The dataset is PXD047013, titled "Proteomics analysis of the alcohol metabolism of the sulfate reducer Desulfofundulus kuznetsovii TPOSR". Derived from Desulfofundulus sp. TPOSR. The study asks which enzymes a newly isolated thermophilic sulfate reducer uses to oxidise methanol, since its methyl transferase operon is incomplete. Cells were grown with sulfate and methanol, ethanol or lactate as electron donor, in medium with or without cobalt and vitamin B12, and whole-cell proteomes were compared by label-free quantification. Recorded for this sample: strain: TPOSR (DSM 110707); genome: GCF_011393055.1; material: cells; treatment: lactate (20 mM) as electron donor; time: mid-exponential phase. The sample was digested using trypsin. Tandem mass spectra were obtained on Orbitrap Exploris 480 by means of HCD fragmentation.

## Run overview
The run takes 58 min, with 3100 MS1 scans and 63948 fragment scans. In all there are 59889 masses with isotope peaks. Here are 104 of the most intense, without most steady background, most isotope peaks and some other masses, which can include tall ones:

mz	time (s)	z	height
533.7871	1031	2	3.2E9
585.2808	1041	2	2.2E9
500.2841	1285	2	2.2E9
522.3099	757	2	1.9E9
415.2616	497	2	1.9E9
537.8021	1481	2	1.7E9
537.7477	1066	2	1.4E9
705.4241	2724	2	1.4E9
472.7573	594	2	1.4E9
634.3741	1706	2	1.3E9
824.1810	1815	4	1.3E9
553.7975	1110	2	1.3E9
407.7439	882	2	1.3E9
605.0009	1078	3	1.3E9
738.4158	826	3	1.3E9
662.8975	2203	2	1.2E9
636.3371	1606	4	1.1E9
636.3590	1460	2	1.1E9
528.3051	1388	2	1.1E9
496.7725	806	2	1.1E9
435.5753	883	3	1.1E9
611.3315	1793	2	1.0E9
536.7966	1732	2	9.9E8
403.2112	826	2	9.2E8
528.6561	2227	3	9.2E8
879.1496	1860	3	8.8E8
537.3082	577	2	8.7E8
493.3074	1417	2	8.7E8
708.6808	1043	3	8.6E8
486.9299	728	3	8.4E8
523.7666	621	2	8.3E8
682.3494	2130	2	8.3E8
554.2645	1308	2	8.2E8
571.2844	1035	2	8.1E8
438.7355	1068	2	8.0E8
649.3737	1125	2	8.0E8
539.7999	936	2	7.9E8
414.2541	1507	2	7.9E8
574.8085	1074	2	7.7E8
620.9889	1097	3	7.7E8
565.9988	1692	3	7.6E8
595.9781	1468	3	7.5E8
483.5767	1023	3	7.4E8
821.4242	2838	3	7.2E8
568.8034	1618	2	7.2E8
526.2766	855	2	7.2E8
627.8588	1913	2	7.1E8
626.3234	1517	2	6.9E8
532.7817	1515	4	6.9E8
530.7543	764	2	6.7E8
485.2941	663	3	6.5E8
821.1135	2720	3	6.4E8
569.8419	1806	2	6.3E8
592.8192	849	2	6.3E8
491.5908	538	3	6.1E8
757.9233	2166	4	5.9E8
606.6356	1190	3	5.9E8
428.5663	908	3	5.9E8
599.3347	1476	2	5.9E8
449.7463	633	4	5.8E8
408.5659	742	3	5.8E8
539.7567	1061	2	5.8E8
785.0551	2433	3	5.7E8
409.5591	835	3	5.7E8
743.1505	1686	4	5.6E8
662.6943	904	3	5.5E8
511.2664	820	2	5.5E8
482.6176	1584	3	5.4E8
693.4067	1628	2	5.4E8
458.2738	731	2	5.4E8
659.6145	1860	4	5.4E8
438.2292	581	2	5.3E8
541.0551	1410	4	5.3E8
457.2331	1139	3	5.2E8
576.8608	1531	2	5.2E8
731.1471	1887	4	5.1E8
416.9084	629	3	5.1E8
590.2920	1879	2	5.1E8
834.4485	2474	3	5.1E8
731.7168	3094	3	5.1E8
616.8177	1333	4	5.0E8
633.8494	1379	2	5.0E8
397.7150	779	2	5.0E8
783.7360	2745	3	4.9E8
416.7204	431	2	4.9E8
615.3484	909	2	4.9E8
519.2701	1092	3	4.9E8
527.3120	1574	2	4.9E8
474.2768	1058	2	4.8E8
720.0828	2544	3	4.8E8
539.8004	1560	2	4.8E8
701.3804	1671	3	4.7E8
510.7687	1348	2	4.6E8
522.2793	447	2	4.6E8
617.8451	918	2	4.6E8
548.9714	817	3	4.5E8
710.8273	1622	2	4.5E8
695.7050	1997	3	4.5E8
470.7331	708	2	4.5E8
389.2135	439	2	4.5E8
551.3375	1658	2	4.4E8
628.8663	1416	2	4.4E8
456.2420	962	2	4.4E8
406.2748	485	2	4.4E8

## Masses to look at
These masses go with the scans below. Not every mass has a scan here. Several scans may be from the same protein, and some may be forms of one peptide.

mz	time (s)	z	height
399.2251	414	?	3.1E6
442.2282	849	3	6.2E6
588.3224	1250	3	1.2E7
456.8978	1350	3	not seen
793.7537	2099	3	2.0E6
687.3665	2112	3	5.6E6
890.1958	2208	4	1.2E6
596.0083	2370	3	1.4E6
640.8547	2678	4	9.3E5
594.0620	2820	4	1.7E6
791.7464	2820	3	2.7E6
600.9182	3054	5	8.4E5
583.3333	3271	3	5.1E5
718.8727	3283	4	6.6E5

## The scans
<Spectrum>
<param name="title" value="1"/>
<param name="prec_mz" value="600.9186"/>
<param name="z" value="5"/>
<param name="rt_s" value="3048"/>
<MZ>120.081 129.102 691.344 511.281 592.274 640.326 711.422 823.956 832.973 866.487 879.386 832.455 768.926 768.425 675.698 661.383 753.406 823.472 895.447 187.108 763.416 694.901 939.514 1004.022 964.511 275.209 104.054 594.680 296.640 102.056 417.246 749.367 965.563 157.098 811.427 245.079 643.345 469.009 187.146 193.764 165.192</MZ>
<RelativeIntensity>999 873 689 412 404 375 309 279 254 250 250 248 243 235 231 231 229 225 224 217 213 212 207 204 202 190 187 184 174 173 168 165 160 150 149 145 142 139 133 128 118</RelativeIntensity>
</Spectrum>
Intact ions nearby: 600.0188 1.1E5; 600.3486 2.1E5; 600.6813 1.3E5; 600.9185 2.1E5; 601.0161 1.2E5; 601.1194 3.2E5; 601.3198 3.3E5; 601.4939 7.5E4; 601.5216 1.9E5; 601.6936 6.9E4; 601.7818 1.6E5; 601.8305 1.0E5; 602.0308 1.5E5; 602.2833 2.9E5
Rank 1: KYN(deam)GQVFGVEDVQDVVEKVLIEAGHAR [high]; alternatively KYNGQ(deam)VFGVEDVQDVVEKVLIEAGHAR [very low]
Localization is not certain.
Source protein: Ribonucleoside-triphosphate reductase class III catalytic subunit (SAMN02745219_00654, A0A1M6CET6, Desulfofundulus thermosubterraneus)
Peaks accounted for, assuming the first: imm(F) at 120.081, int(GV-CO) at 129.102, b6 at 691.344, y5 at 511.281, b5 at 592.274, y6 at 640.326, y15-NH3^2 at 823.956, y8 at 866.487, y15^2 at 832.455, y14^2 iso1 at 768.926, y14^2 at 768.425, y12^2 at 661.383, y7 at 753.406, b8 at 895.447, y17^2 at 939.514, y18^2 at 1004.022, b5^2 at 296.640, imm(E) at 102.056, y9 at 965.563, int(GV) at 157.098, int(ED) at 245.079

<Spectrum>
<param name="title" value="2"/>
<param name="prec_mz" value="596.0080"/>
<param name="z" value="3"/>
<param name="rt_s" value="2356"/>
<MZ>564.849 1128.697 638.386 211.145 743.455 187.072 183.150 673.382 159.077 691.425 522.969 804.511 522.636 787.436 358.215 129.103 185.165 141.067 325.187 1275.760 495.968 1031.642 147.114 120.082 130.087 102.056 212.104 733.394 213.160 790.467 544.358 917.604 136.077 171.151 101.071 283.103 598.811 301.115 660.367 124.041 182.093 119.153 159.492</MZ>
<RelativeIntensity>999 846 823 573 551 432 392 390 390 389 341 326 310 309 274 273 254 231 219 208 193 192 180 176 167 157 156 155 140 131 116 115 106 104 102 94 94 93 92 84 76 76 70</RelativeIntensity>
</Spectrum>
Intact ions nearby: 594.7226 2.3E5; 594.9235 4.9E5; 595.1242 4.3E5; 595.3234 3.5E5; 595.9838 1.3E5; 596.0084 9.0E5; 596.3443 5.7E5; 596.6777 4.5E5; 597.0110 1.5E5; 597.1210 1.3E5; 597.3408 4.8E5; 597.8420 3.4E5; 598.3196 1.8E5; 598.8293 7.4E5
Rank 1: GENPIFPNIIFRLQK [very high]
Source protein: a variant or close relative of Ribonucleoside-triphosphate reductase class III catalytic subunit (SAMN02745219_00654, A0A1M6CET6, Desulfofundulus thermosubterraneus)
Peaks accounted for: y9^2 at 564.849, y9 at 1128.697, y10^2 at 638.386, int(PI) at 211.145, y12^2 at 743.455, b2 at 187.072, int(PI-CO) at 183.150, a2 at 159.077, y5 at 691.425, y6 at 804.511, int(PIF) at 358.215, y1-H2O at 129.103, int(NPI) at 325.187, y10 at 1275.760, y8 at 1031.642, y1 at 147.114, imm(F) at 120.082, y1-NH3 at 130.087, imm(E) at 102.056, int(NP) at 212.104, y4 at 544.358, y7 at 917.604, imm(Q) at 101.071, b3-H2O at 283.103, b3 at 301.115

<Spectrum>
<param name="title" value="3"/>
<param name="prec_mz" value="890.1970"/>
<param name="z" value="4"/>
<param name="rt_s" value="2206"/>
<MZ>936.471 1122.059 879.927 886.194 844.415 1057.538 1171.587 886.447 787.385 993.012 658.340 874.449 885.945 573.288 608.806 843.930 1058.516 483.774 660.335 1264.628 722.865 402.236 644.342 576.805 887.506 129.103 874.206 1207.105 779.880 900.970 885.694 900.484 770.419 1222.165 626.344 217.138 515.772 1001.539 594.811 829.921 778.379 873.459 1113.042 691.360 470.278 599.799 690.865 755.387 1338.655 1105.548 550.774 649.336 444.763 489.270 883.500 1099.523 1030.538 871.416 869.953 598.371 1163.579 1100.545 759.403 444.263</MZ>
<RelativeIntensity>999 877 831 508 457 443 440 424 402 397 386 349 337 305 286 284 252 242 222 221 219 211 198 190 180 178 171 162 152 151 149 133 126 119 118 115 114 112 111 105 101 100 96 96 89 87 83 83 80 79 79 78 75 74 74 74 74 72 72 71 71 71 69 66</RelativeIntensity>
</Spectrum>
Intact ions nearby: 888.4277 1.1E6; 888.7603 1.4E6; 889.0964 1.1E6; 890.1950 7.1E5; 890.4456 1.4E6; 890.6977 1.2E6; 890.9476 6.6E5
Rank 1: IREAKGDLM(ox)DAVEEILAETNRENANVGNSPSAK [very high]
Source protein: Ribonucleoside-triphosphate reductase class III catalytic subunit (SAMN02745219_00654, A0A1M6CET6, Desulfofundulus thermosubterraneus)
Peaks accounted for: y18^2 at 936.471, y21^2 at 1122.059, y17^2 at 879.927, p-NH3^4 iso1 at 886.194, y16^2 at 844.415, y20^2 at 1057.538, y22^2 at 1171.587, p-NH3^4 iso2 at 886.447, b14^2 at 787.385, y19^2 at 993.012, b12^2 at 658.340, p-NH3^4 at 885.945, b10^2 at 573.288, b11^2 at 608.806, b15^2 at 843.930, y11 at 1058.516, y7 at 660.335, y24^2 at 1264.628, b13^2 at 722.865, y4 at 402.236, y1-H2O at 129.103, y23^2 at 1207.105, y15^2 at 779.880, p-H2O^4 at 885.694, b7 at 770.419, b9^2 at 515.772, b14-H2O^2 at 778.379, y9 at 873.459, y21-H2O^2 at 1113.042, b4 at 470.278, b11-H2O^2 at 599.799, b12-H2O^2 at 649.336, y5 at 489.270, b8 at 883.500, b9 at 1030.538, y17-NH3^2 at 871.416, b5 at 598.371, y8 at 759.403

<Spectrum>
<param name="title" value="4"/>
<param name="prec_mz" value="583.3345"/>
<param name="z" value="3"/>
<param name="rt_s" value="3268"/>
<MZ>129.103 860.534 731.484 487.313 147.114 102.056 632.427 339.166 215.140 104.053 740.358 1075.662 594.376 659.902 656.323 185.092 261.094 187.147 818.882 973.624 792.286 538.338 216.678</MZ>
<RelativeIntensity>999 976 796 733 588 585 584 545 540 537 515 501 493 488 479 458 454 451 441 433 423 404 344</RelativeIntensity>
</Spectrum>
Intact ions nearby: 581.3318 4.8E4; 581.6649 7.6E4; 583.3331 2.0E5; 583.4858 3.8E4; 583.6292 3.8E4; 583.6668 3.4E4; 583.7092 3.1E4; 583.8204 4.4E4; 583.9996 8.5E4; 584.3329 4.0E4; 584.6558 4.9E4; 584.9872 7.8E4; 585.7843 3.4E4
Rank 1: QTAMELTIEVLKMLK [high]
Source protein: Ribonucleoside-triphosphate reductase class III catalytic subunit (SAMN02745219_00654, A0A1M6CET6, Desulfofundulus thermosubterraneus)
Peaks accounted for: y1-H2O at 129.103, y7 at 860.534, y6 at 731.484, y8^2 at 487.313, y1 at 147.114, imm(E) at 102.056, y5 at 632.427, int(LT) at 215.140, imm(M) at 104.053, y10^2 at 594.376, b6-H2O at 656.323, int(ME) at 261.094, int(LT-CO) at 187.147, y8 at 973.624

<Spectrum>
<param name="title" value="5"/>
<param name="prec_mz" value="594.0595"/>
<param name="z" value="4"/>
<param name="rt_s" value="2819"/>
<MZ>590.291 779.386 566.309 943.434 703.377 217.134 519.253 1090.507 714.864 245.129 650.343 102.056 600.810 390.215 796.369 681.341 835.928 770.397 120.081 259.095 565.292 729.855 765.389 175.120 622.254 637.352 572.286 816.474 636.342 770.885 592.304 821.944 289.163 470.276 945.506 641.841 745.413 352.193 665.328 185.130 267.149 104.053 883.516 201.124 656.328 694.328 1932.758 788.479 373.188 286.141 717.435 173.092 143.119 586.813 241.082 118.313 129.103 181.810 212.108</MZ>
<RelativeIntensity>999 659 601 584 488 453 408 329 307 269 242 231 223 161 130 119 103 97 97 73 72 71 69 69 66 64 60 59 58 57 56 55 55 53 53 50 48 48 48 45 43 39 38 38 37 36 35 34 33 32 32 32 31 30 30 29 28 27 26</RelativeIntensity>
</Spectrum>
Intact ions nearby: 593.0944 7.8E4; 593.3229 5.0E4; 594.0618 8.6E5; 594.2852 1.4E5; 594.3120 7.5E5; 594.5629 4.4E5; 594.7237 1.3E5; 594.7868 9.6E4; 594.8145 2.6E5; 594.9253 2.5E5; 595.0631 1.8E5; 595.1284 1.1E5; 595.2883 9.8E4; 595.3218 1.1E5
Rank 1: IREAKGDLMDAVEEILAETNR [very high]
Source protein: Ribonucleoside-triphosphate reductase class III catalytic subunit (SAMN02745219_00654, A0A1M6CET6, Desulfofundulus thermosubterraneus)
Peaks accounted for: y5 at 590.291, b14^2 at 779.386, y6 at 703.377, y4 at 519.253, b13^2 at 714.864, b12^2 at 650.343, imm(E) at 102.056, b11^2 at 600.810, y3 at 390.215, b15^2 at 835.928, int(EE) at 259.095, b10^2 at 565.292, y1 at 175.120, y5-H2O at 572.286, y2 at 289.163, b4 at 470.276, y8 at 945.506, y6^2 at 352.193, int(LA) at 185.130, imm(M) at 104.053, y3-NH3 at 373.188, int(GDL) at 286.141, int(EE-H2O) at 241.082

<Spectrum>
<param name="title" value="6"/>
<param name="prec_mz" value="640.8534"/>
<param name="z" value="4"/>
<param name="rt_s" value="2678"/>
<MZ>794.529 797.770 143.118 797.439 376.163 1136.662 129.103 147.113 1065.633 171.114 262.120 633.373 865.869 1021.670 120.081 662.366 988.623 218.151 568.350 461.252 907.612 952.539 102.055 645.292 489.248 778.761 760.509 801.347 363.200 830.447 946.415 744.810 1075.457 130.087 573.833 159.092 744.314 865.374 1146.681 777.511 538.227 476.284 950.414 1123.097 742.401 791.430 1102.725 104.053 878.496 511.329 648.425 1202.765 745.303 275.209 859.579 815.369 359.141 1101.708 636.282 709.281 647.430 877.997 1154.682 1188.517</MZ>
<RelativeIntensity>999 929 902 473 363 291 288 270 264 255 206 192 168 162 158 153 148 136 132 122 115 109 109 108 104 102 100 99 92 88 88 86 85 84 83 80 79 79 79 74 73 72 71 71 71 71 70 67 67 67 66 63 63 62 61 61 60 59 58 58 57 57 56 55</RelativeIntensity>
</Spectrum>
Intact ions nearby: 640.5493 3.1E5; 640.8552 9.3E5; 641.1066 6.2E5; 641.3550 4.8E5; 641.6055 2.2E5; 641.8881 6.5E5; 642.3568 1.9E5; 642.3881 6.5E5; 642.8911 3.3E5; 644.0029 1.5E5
Rank 1: AVGGEDRQTAMELTIEVLKMLKK [high]
Source protein: Ribonucleoside-triphosphate reductase class III catalytic subunit (SAMN02745219_00654, A0A1M6CET6, Desulfofundulus thermosubterraneus)
Peaks accounted for: y21^3 iso1 at 797.770, a2 at 143.118, y21^3 at 797.439, y1-H2O at 129.103, y1 at 147.113, b2 at 171.114, y8 at 988.623, imm(E) at 102.055, y6 at 760.509, y22^3 at 830.447, y1-NH3 at 130.087, imm(M) at 104.053, y10 at 1202.765, y2 at 275.209, y7 at 859.579, y9 at 1101.708, y5 at 647.430

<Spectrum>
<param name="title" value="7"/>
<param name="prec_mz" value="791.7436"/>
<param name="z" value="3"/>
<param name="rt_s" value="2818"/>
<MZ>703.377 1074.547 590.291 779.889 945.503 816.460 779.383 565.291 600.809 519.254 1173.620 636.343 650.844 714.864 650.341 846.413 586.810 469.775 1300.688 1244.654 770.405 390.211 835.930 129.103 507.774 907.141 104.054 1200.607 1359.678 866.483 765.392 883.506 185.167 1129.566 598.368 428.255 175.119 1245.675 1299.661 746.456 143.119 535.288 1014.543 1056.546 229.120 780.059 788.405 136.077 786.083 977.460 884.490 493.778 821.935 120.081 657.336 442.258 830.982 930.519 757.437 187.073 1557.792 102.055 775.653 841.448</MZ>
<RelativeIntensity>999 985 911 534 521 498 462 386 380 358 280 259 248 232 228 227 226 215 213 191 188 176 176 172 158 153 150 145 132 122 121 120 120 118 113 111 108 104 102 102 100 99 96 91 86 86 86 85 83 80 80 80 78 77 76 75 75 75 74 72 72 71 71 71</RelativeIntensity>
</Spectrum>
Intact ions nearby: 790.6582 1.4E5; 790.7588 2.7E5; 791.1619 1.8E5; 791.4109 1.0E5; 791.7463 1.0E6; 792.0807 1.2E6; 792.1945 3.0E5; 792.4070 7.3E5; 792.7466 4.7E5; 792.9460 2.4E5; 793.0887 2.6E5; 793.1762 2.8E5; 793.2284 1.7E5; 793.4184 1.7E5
Same neutral mass as scan 5, at another charge and at about the same time. Recurring here: that scan's b14^2, b15^2, y1, y3, y4, y5, y6 and y8.
Rank 1: IREAKGDLMDAVEEILAETNR [very high]
Source protein: Ribonucleoside-triphosphate reductase class III catalytic subunit (SAMN02745219_00654, A0A1M6CET6, Desulfofundulus thermosubterraneus)
Peaks accounted for: y6 at 703.377, y9 at 1074.547, y5 at 590.291, b14^2 iso1 at 779.889, y8 at 945.503, y7 at 816.460, b14^2 at 779.383, b10^2 at 565.291, b11^2 at 600.809, y4 at 519.254, y10 at 1173.620, b12^2 iso1 at 650.844, b13^2 at 714.864, b12^2 at 650.341, y11 at 1244.654, y3 at 390.211, b15^2 at 835.930, b9^2 at 507.774, imm(M) at 104.054, b11 at 1200.607, y12 at 1359.678, b8-NH3 at 866.483, b8 at 883.506, b10 at 1129.566, b5 at 598.368, y1 at 175.119, b9 at 1014.543, y9-H2O at 1056.546, int(DL) at 229.120, b8^2 at 442.258, int(DA) at 187.073, imm(E) at 102.055

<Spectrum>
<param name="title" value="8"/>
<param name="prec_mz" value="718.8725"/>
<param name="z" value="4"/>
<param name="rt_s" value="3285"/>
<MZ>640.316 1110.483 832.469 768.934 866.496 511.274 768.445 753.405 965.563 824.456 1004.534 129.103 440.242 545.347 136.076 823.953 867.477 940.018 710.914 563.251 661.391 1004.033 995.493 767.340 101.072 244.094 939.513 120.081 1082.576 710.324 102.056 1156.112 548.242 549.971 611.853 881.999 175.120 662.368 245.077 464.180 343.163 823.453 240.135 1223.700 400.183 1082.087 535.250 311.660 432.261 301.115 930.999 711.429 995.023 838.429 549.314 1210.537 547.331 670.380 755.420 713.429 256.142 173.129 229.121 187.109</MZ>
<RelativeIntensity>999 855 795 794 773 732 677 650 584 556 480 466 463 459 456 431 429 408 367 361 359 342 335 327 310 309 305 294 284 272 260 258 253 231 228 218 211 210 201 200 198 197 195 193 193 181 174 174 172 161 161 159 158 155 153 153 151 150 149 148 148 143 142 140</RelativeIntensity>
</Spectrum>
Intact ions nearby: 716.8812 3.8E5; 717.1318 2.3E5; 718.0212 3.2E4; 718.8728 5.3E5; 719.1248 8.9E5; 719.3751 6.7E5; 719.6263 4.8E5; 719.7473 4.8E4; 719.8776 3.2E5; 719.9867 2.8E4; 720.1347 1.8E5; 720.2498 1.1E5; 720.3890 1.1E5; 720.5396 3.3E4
Relative to scan 1, this peptide measures about 128.10 Da lighter. Shared peaks include that scan's y6, y7, y8, y9, y12^2, y15^2, y17^2 and y18^2. Moved by the same mass: that scan's b5 to 464.180 (b4 here), b6 to 563.251 (b5 here), b8 to 767.340 (b7 here).
Rank 1: YN(deam)GQVFGVEDVQDVVEKVLIEAGHAR [high]
Source protein: Ribonucleoside-triphosphate reductase class III catalytic subunit (SAMN02745219_00654, A0A1M6CET6, Desulfofundulus thermosubterraneus)
Peaks accounted for: y6 at 640.316, b10 at 1110.483, y15^2 at 832.469, y8 at 866.496, y5 at 511.274, y14^2 at 768.445, y7 at 753.405, y9 at 965.563, y15-NH3^2 iso1 at 824.456, y18^2 iso1 at 1004.534, y4 at 440.242, imm(Y) at 136.076, y15-NH3^2 at 823.953, y17^2 iso1 at 940.018, y13^2 at 710.914, b5 at 563.251, y12^2 at 661.391, y18^2 at 1004.033, b18-NH3^2 at 995.493, b7 at 767.340, imm(Q) at 101.072, int(QD) at 244.094, y17^2 at 939.513, imm(F) at 120.081, b6 at 710.324, imm(E) at 102.056, y11^2 at 611.853, y16^2 at 881.999, y1 at 175.120, int(ED) at 245.077, b4 at 464.180, int(DVQ) at 343.163, y15-H2O^2 at 823.453, int(N(deam)GQV) at 400.183, y20^2 at 1082.087, y6-H2O^2 at 311.660, int(N(deam)GQ) at 301.115, y17-NH3^2 at 930.999, y18-H2O^2 at 995.023, y10^2 at 547.331, y5^2 at 256.142, int(VE) at 229.121

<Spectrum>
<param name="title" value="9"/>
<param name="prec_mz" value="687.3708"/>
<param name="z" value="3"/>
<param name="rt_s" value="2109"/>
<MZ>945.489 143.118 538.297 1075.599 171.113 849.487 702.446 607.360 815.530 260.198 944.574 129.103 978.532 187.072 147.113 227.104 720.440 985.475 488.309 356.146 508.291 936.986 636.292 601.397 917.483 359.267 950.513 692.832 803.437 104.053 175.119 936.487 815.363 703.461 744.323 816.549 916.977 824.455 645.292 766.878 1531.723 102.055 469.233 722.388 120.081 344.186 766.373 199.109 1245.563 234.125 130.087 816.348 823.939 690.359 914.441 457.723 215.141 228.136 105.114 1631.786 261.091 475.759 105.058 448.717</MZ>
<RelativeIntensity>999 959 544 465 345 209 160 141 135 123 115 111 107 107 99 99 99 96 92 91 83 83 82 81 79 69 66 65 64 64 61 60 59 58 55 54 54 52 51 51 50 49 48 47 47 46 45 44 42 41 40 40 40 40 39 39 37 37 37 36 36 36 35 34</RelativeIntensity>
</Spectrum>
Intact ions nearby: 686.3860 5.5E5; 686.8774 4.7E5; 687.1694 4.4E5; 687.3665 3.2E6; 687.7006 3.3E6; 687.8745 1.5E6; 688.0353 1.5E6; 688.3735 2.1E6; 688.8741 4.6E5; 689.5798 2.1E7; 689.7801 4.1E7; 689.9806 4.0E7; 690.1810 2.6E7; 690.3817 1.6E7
Rank 1: AVGGEDRQTAMELTIEVLK [high]
Source protein: Ribonucleoside-triphosphate reductase class III catalytic subunit (SAMN02745219_00654, A0A1M6CET6, Desulfofundulus thermosubterraneus)
Peaks accounted for: y17^2 at 945.489, a2 at 143.118, y9 at 1075.599, b2 at 171.113, y6 at 702.446, y7 at 815.530, y2 at 260.198, y8 at 944.574, y1-H2O at 129.103, y1 at 147.113, b10 at 985.475, y4 at 488.309, y17-NH3^2 at 936.986, y5 at 601.397, y16^2 iso1 at 917.483, y3 at 359.267, imm(M) at 104.053, y17-H2O^2 at 936.487, y16^2 at 916.977, imm(E) at 102.055, int(ELT) at 344.186, b12 at 1245.563, y1-NH3 at 130.087, y14^2 at 823.939, b9 at 914.441, b9^2 at 457.723, int(LT) at 215.141, b3 at 228.136, int(ME) at 261.091, b9-H2O^2 at 448.717
Likely also present: EGLPEEIVYAVR (2+), giving y1 at 175.119, b2 at 187.072, y4 at 508.291, y5 at 607.360, y6 at 720.440, y7 at 849.487, y8 at 978.532

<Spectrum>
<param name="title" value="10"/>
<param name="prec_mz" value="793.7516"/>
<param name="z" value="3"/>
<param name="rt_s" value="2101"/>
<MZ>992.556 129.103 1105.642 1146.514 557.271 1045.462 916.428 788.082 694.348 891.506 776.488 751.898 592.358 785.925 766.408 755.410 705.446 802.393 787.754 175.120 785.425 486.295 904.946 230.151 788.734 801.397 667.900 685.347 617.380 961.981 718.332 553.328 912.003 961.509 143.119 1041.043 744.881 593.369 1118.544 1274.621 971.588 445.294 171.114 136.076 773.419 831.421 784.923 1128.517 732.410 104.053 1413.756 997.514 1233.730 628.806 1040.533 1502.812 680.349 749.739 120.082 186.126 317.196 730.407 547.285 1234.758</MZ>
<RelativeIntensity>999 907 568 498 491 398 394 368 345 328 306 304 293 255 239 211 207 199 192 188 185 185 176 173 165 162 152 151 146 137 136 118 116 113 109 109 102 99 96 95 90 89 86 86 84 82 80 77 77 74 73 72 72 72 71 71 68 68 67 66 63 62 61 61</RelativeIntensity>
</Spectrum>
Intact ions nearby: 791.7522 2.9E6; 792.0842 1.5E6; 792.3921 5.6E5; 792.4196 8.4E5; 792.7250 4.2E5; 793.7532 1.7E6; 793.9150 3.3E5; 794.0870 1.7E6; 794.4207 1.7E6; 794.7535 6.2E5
Rank 1: DGREVPFDETKITDAIFKAAR [very high]
Source protein: Ribonucleoside-triphosphate reductase class III catalytic subunit (SAMN02745219_00654, A0A1M6CET6, Desulfofundulus thermosubterraneus)
Peaks accounted for: y9 at 992.556, y10 at 1105.642, b10 at 1146.514, b5 at 557.271, b9 at 1045.462, b8 at 916.428, p-NH3^3 at 788.082, b12^2 at 694.348, y8 at 891.506, y7 at 776.488, y5 at 592.358, y20^3 at 755.410, y6 at 705.446, b14^2 at 802.393, p-H2O^3 at 787.754, y1 at 175.120, int(TK) at 230.151, b7 at 801.397, y12^2 at 667.900, b12-H2O^2 at 685.347, y11^2 at 617.380, y10^2 at 553.328, y16^2 at 912.003, y17^2 at 961.509, b13^2 at 744.881, b11 at 1274.621, y4 at 445.294, b10-H2O at 1128.517, y13^2 at 732.410, y11 at 1233.730, b11-H2O^2 at 628.806, imm(F) at 120.082, y3 at 317.196

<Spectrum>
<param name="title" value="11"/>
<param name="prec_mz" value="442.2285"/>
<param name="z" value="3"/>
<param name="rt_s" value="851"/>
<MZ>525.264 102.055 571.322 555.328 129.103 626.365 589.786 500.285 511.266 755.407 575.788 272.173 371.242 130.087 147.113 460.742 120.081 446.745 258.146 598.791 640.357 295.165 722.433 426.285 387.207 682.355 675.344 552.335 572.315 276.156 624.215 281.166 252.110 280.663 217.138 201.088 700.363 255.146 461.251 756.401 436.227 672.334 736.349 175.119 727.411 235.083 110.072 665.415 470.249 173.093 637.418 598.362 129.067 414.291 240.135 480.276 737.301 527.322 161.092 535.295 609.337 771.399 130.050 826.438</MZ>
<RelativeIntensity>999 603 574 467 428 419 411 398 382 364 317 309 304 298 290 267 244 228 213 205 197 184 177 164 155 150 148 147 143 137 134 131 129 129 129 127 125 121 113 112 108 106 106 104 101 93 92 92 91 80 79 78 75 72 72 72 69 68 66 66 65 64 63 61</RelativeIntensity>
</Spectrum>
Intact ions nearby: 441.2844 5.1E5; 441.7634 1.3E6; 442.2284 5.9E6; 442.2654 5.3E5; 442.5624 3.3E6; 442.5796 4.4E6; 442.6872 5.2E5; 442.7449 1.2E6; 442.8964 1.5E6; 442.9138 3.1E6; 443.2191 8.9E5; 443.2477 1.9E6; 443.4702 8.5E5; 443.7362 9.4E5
Rank 1: RRFEPSFEEK [very high]
Source protein: S1 RNA binding domain protein (SAMN02745219_01041, A0A1M6DXP1, Desulfofundulus thermosubterraneus)
Peaks accounted for: b8^2 at 525.264, imm(E) at 102.055, y1-H2O at 129.103, b9^2 at 589.786, y1-NH3 at 130.087, y1 at 147.113, b7^2 at 460.742, imm(F) at 120.081, y2-H2O at 258.146, b4^2 at 295.165, b6^2 at 387.207, y2 at 276.156, p-H2O^3 at 436.227, y6 at 736.349
Likely also present: ARVVEAEAEVPR (3+), giving y1 at 175.119, y2 at 272.173, y3 at 371.242, b4 at 426.285, y4 at 500.285, b5 at 555.328, y5 at 571.322, b6 at 626.365, y6 at 700.363, b7 at 755.407, y7 at 771.399

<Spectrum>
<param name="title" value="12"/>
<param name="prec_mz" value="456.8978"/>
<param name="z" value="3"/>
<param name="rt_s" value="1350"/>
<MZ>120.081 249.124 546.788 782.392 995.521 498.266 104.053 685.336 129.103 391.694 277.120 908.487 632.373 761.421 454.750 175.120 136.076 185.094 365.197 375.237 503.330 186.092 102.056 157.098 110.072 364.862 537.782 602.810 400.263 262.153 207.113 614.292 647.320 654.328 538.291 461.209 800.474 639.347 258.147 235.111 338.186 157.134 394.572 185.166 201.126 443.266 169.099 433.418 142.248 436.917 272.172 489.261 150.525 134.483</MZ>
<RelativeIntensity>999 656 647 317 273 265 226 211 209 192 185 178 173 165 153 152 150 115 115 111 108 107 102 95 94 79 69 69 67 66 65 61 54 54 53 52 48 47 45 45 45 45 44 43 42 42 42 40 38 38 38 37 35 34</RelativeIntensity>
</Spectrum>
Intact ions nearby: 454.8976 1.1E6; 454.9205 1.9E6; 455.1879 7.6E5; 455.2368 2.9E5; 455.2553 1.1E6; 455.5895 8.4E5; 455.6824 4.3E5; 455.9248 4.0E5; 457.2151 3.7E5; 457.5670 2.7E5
Rank 1: FEPSFEEKLSR [high]
Source protein: S1 RNA binding domain protein (SAMN02745219_01041, A0A1M6DXP1, Desulfofundulus thermosubterraneus)
Peaks accounted for: imm(F) at 120.081, a2 at 249.124, y9^2 at 546.788, y8 at 995.521, y8^2 at 498.266, b2 at 277.120, y7 at 908.487, y5 at 632.373, y6 at 761.421, y7^2 at 454.750, y1 at 175.120, int(PS) at 185.094, y3 at 375.237, y4 at 503.330, imm(E) at 102.056, int(PS-CO) at 157.098, y9^3 at 364.862, y9-H2O^2 at 537.782, y10-NH3^2 at 602.810, y2 at 262.153, int(SF-CO) at 207.113, b4 at 461.209, int(EK) at 258.147, int(SF) at 235.111, int(LS) at 201.126, y8-H2O^2 at 489.261

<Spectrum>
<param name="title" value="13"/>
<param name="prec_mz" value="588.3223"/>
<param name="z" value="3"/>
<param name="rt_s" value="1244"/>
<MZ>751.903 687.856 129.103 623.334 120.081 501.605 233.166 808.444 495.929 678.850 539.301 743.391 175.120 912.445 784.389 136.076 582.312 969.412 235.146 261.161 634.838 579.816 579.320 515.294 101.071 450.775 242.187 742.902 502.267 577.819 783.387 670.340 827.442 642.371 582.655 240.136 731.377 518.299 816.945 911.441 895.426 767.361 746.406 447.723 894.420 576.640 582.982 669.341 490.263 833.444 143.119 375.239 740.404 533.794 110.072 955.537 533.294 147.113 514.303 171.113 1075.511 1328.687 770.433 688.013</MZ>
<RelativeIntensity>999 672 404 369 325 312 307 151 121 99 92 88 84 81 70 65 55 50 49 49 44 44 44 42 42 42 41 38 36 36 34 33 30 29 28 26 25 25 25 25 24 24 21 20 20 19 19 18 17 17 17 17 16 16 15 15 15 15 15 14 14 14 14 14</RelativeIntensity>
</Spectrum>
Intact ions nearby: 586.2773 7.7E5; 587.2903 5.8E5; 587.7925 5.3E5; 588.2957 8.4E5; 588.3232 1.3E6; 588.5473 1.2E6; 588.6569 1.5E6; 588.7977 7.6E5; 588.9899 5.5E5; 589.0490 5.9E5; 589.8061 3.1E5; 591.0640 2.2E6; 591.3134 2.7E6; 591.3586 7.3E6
Rank 1: FLKESEELQQSLRR [very high]
Source protein: S1 RNA binding domain protein (SAMN02745219_01041, A0A1M6DXP1, Desulfofundulus thermosubterraneus)
Peaks accounted for: y12^2 at 751.903, y11^2 at 687.856, y10^2 at 623.334, imm(F) at 120.081, y12^3 at 501.605, a2 at 233.166, y13^2 at 808.444, y11-H2O^2 at 678.850, y13^3 at 539.301, y12-NH3^2 at 743.391, y1 at 175.120, b2 at 261.161, y9^2 at 579.816, y8^2 at 515.294, imm(Q) at 101.071, y7^2 at 450.775, int(LK) at 242.187, y12-H2O^2 at 742.902, y5-NH3 at 642.371, b4 at 518.299, y6-NH3 at 770.433

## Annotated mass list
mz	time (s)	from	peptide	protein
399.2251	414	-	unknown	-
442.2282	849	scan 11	RRFEPSFEEK	S1 RNA binding domain protein (A0A1M6DXP1)
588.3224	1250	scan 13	FLKESEELQQSLRR	S1 RNA binding domain protein (A0A1M6DXP1)
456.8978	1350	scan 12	FEPSFEEKLSR	S1 RNA binding domain protein (A0A1M6DXP1)
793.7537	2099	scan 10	DGREVPFDETKITDAIFKAAR	Ribonucleoside-triphosphate reductase class III catalytic subunit (A0A1M6CET6)
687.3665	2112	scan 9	AVGGEDRQTAMELTIEVLK	Ribonucleoside-triphosphate reductase class III catalytic subunit (A0A1M6CET6)
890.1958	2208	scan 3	IREAKGDLM(ox)DAVEEILAETNRENANVGNSPSAK	Ribonucleoside-triphosphate reductase class III catalytic subunit (A0A1M6CET6)
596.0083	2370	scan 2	GENPIFPNIIFRLQK	a variant or close relative of Ribonucleoside-triphosphate reductase class III catalytic subunit (A0A1M6CET6)
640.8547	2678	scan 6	AVGGEDRQTAMELTIEVLKMLKK	Ribonucleoside-triphosphate reductase class III catalytic subunit (A0A1M6CET6)
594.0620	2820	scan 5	IREAKGDLMDAVEEILAETNR	Ribonucleoside-triphosphate reductase class III catalytic subunit (A0A1M6CET6)
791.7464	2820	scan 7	IREAKGDLMDAVEEILAETNR	Ribonucleoside-triphosphate reductase class III catalytic subunit (A0A1M6CET6)
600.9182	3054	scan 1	KYN(deam)GQVFGVEDVQDVVEKVLIEAGHAR (site uncertain)	Ribonucleoside-triphosphate reductase class III catalytic subunit (A0A1M6CET6)
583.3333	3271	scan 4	QTAMELTIEVLKMLK	Ribonucleoside-triphosphate reductase class III catalytic subunit (A0A1M6CET6)
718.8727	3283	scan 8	YN(deam)GQVFGVEDVQDVVEKVLIEAGHAR	Ribonucleoside-triphosphate reductase class III catalytic subunit (A0A1M6CET6)

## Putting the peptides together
- Scans 1, 2, 3, 4, 5, 6, 7, 8, 9 and 10: 9 peptides of Ribonucleoside-triphosphate reductase class III catalytic subunit (SAMN02745219_00654, A0A1M6CET6, Desulfofundulus thermosubterraneus) or of its close relatives.
- Scans 11, 12 and 13: 3 peptides of S1 RNA binding domain protein (SAMN02745219_01041, A0A1M6DXP1, Desulfofundulus thermosubterraneus). These scans cover residues 87-113 of its 129 residues.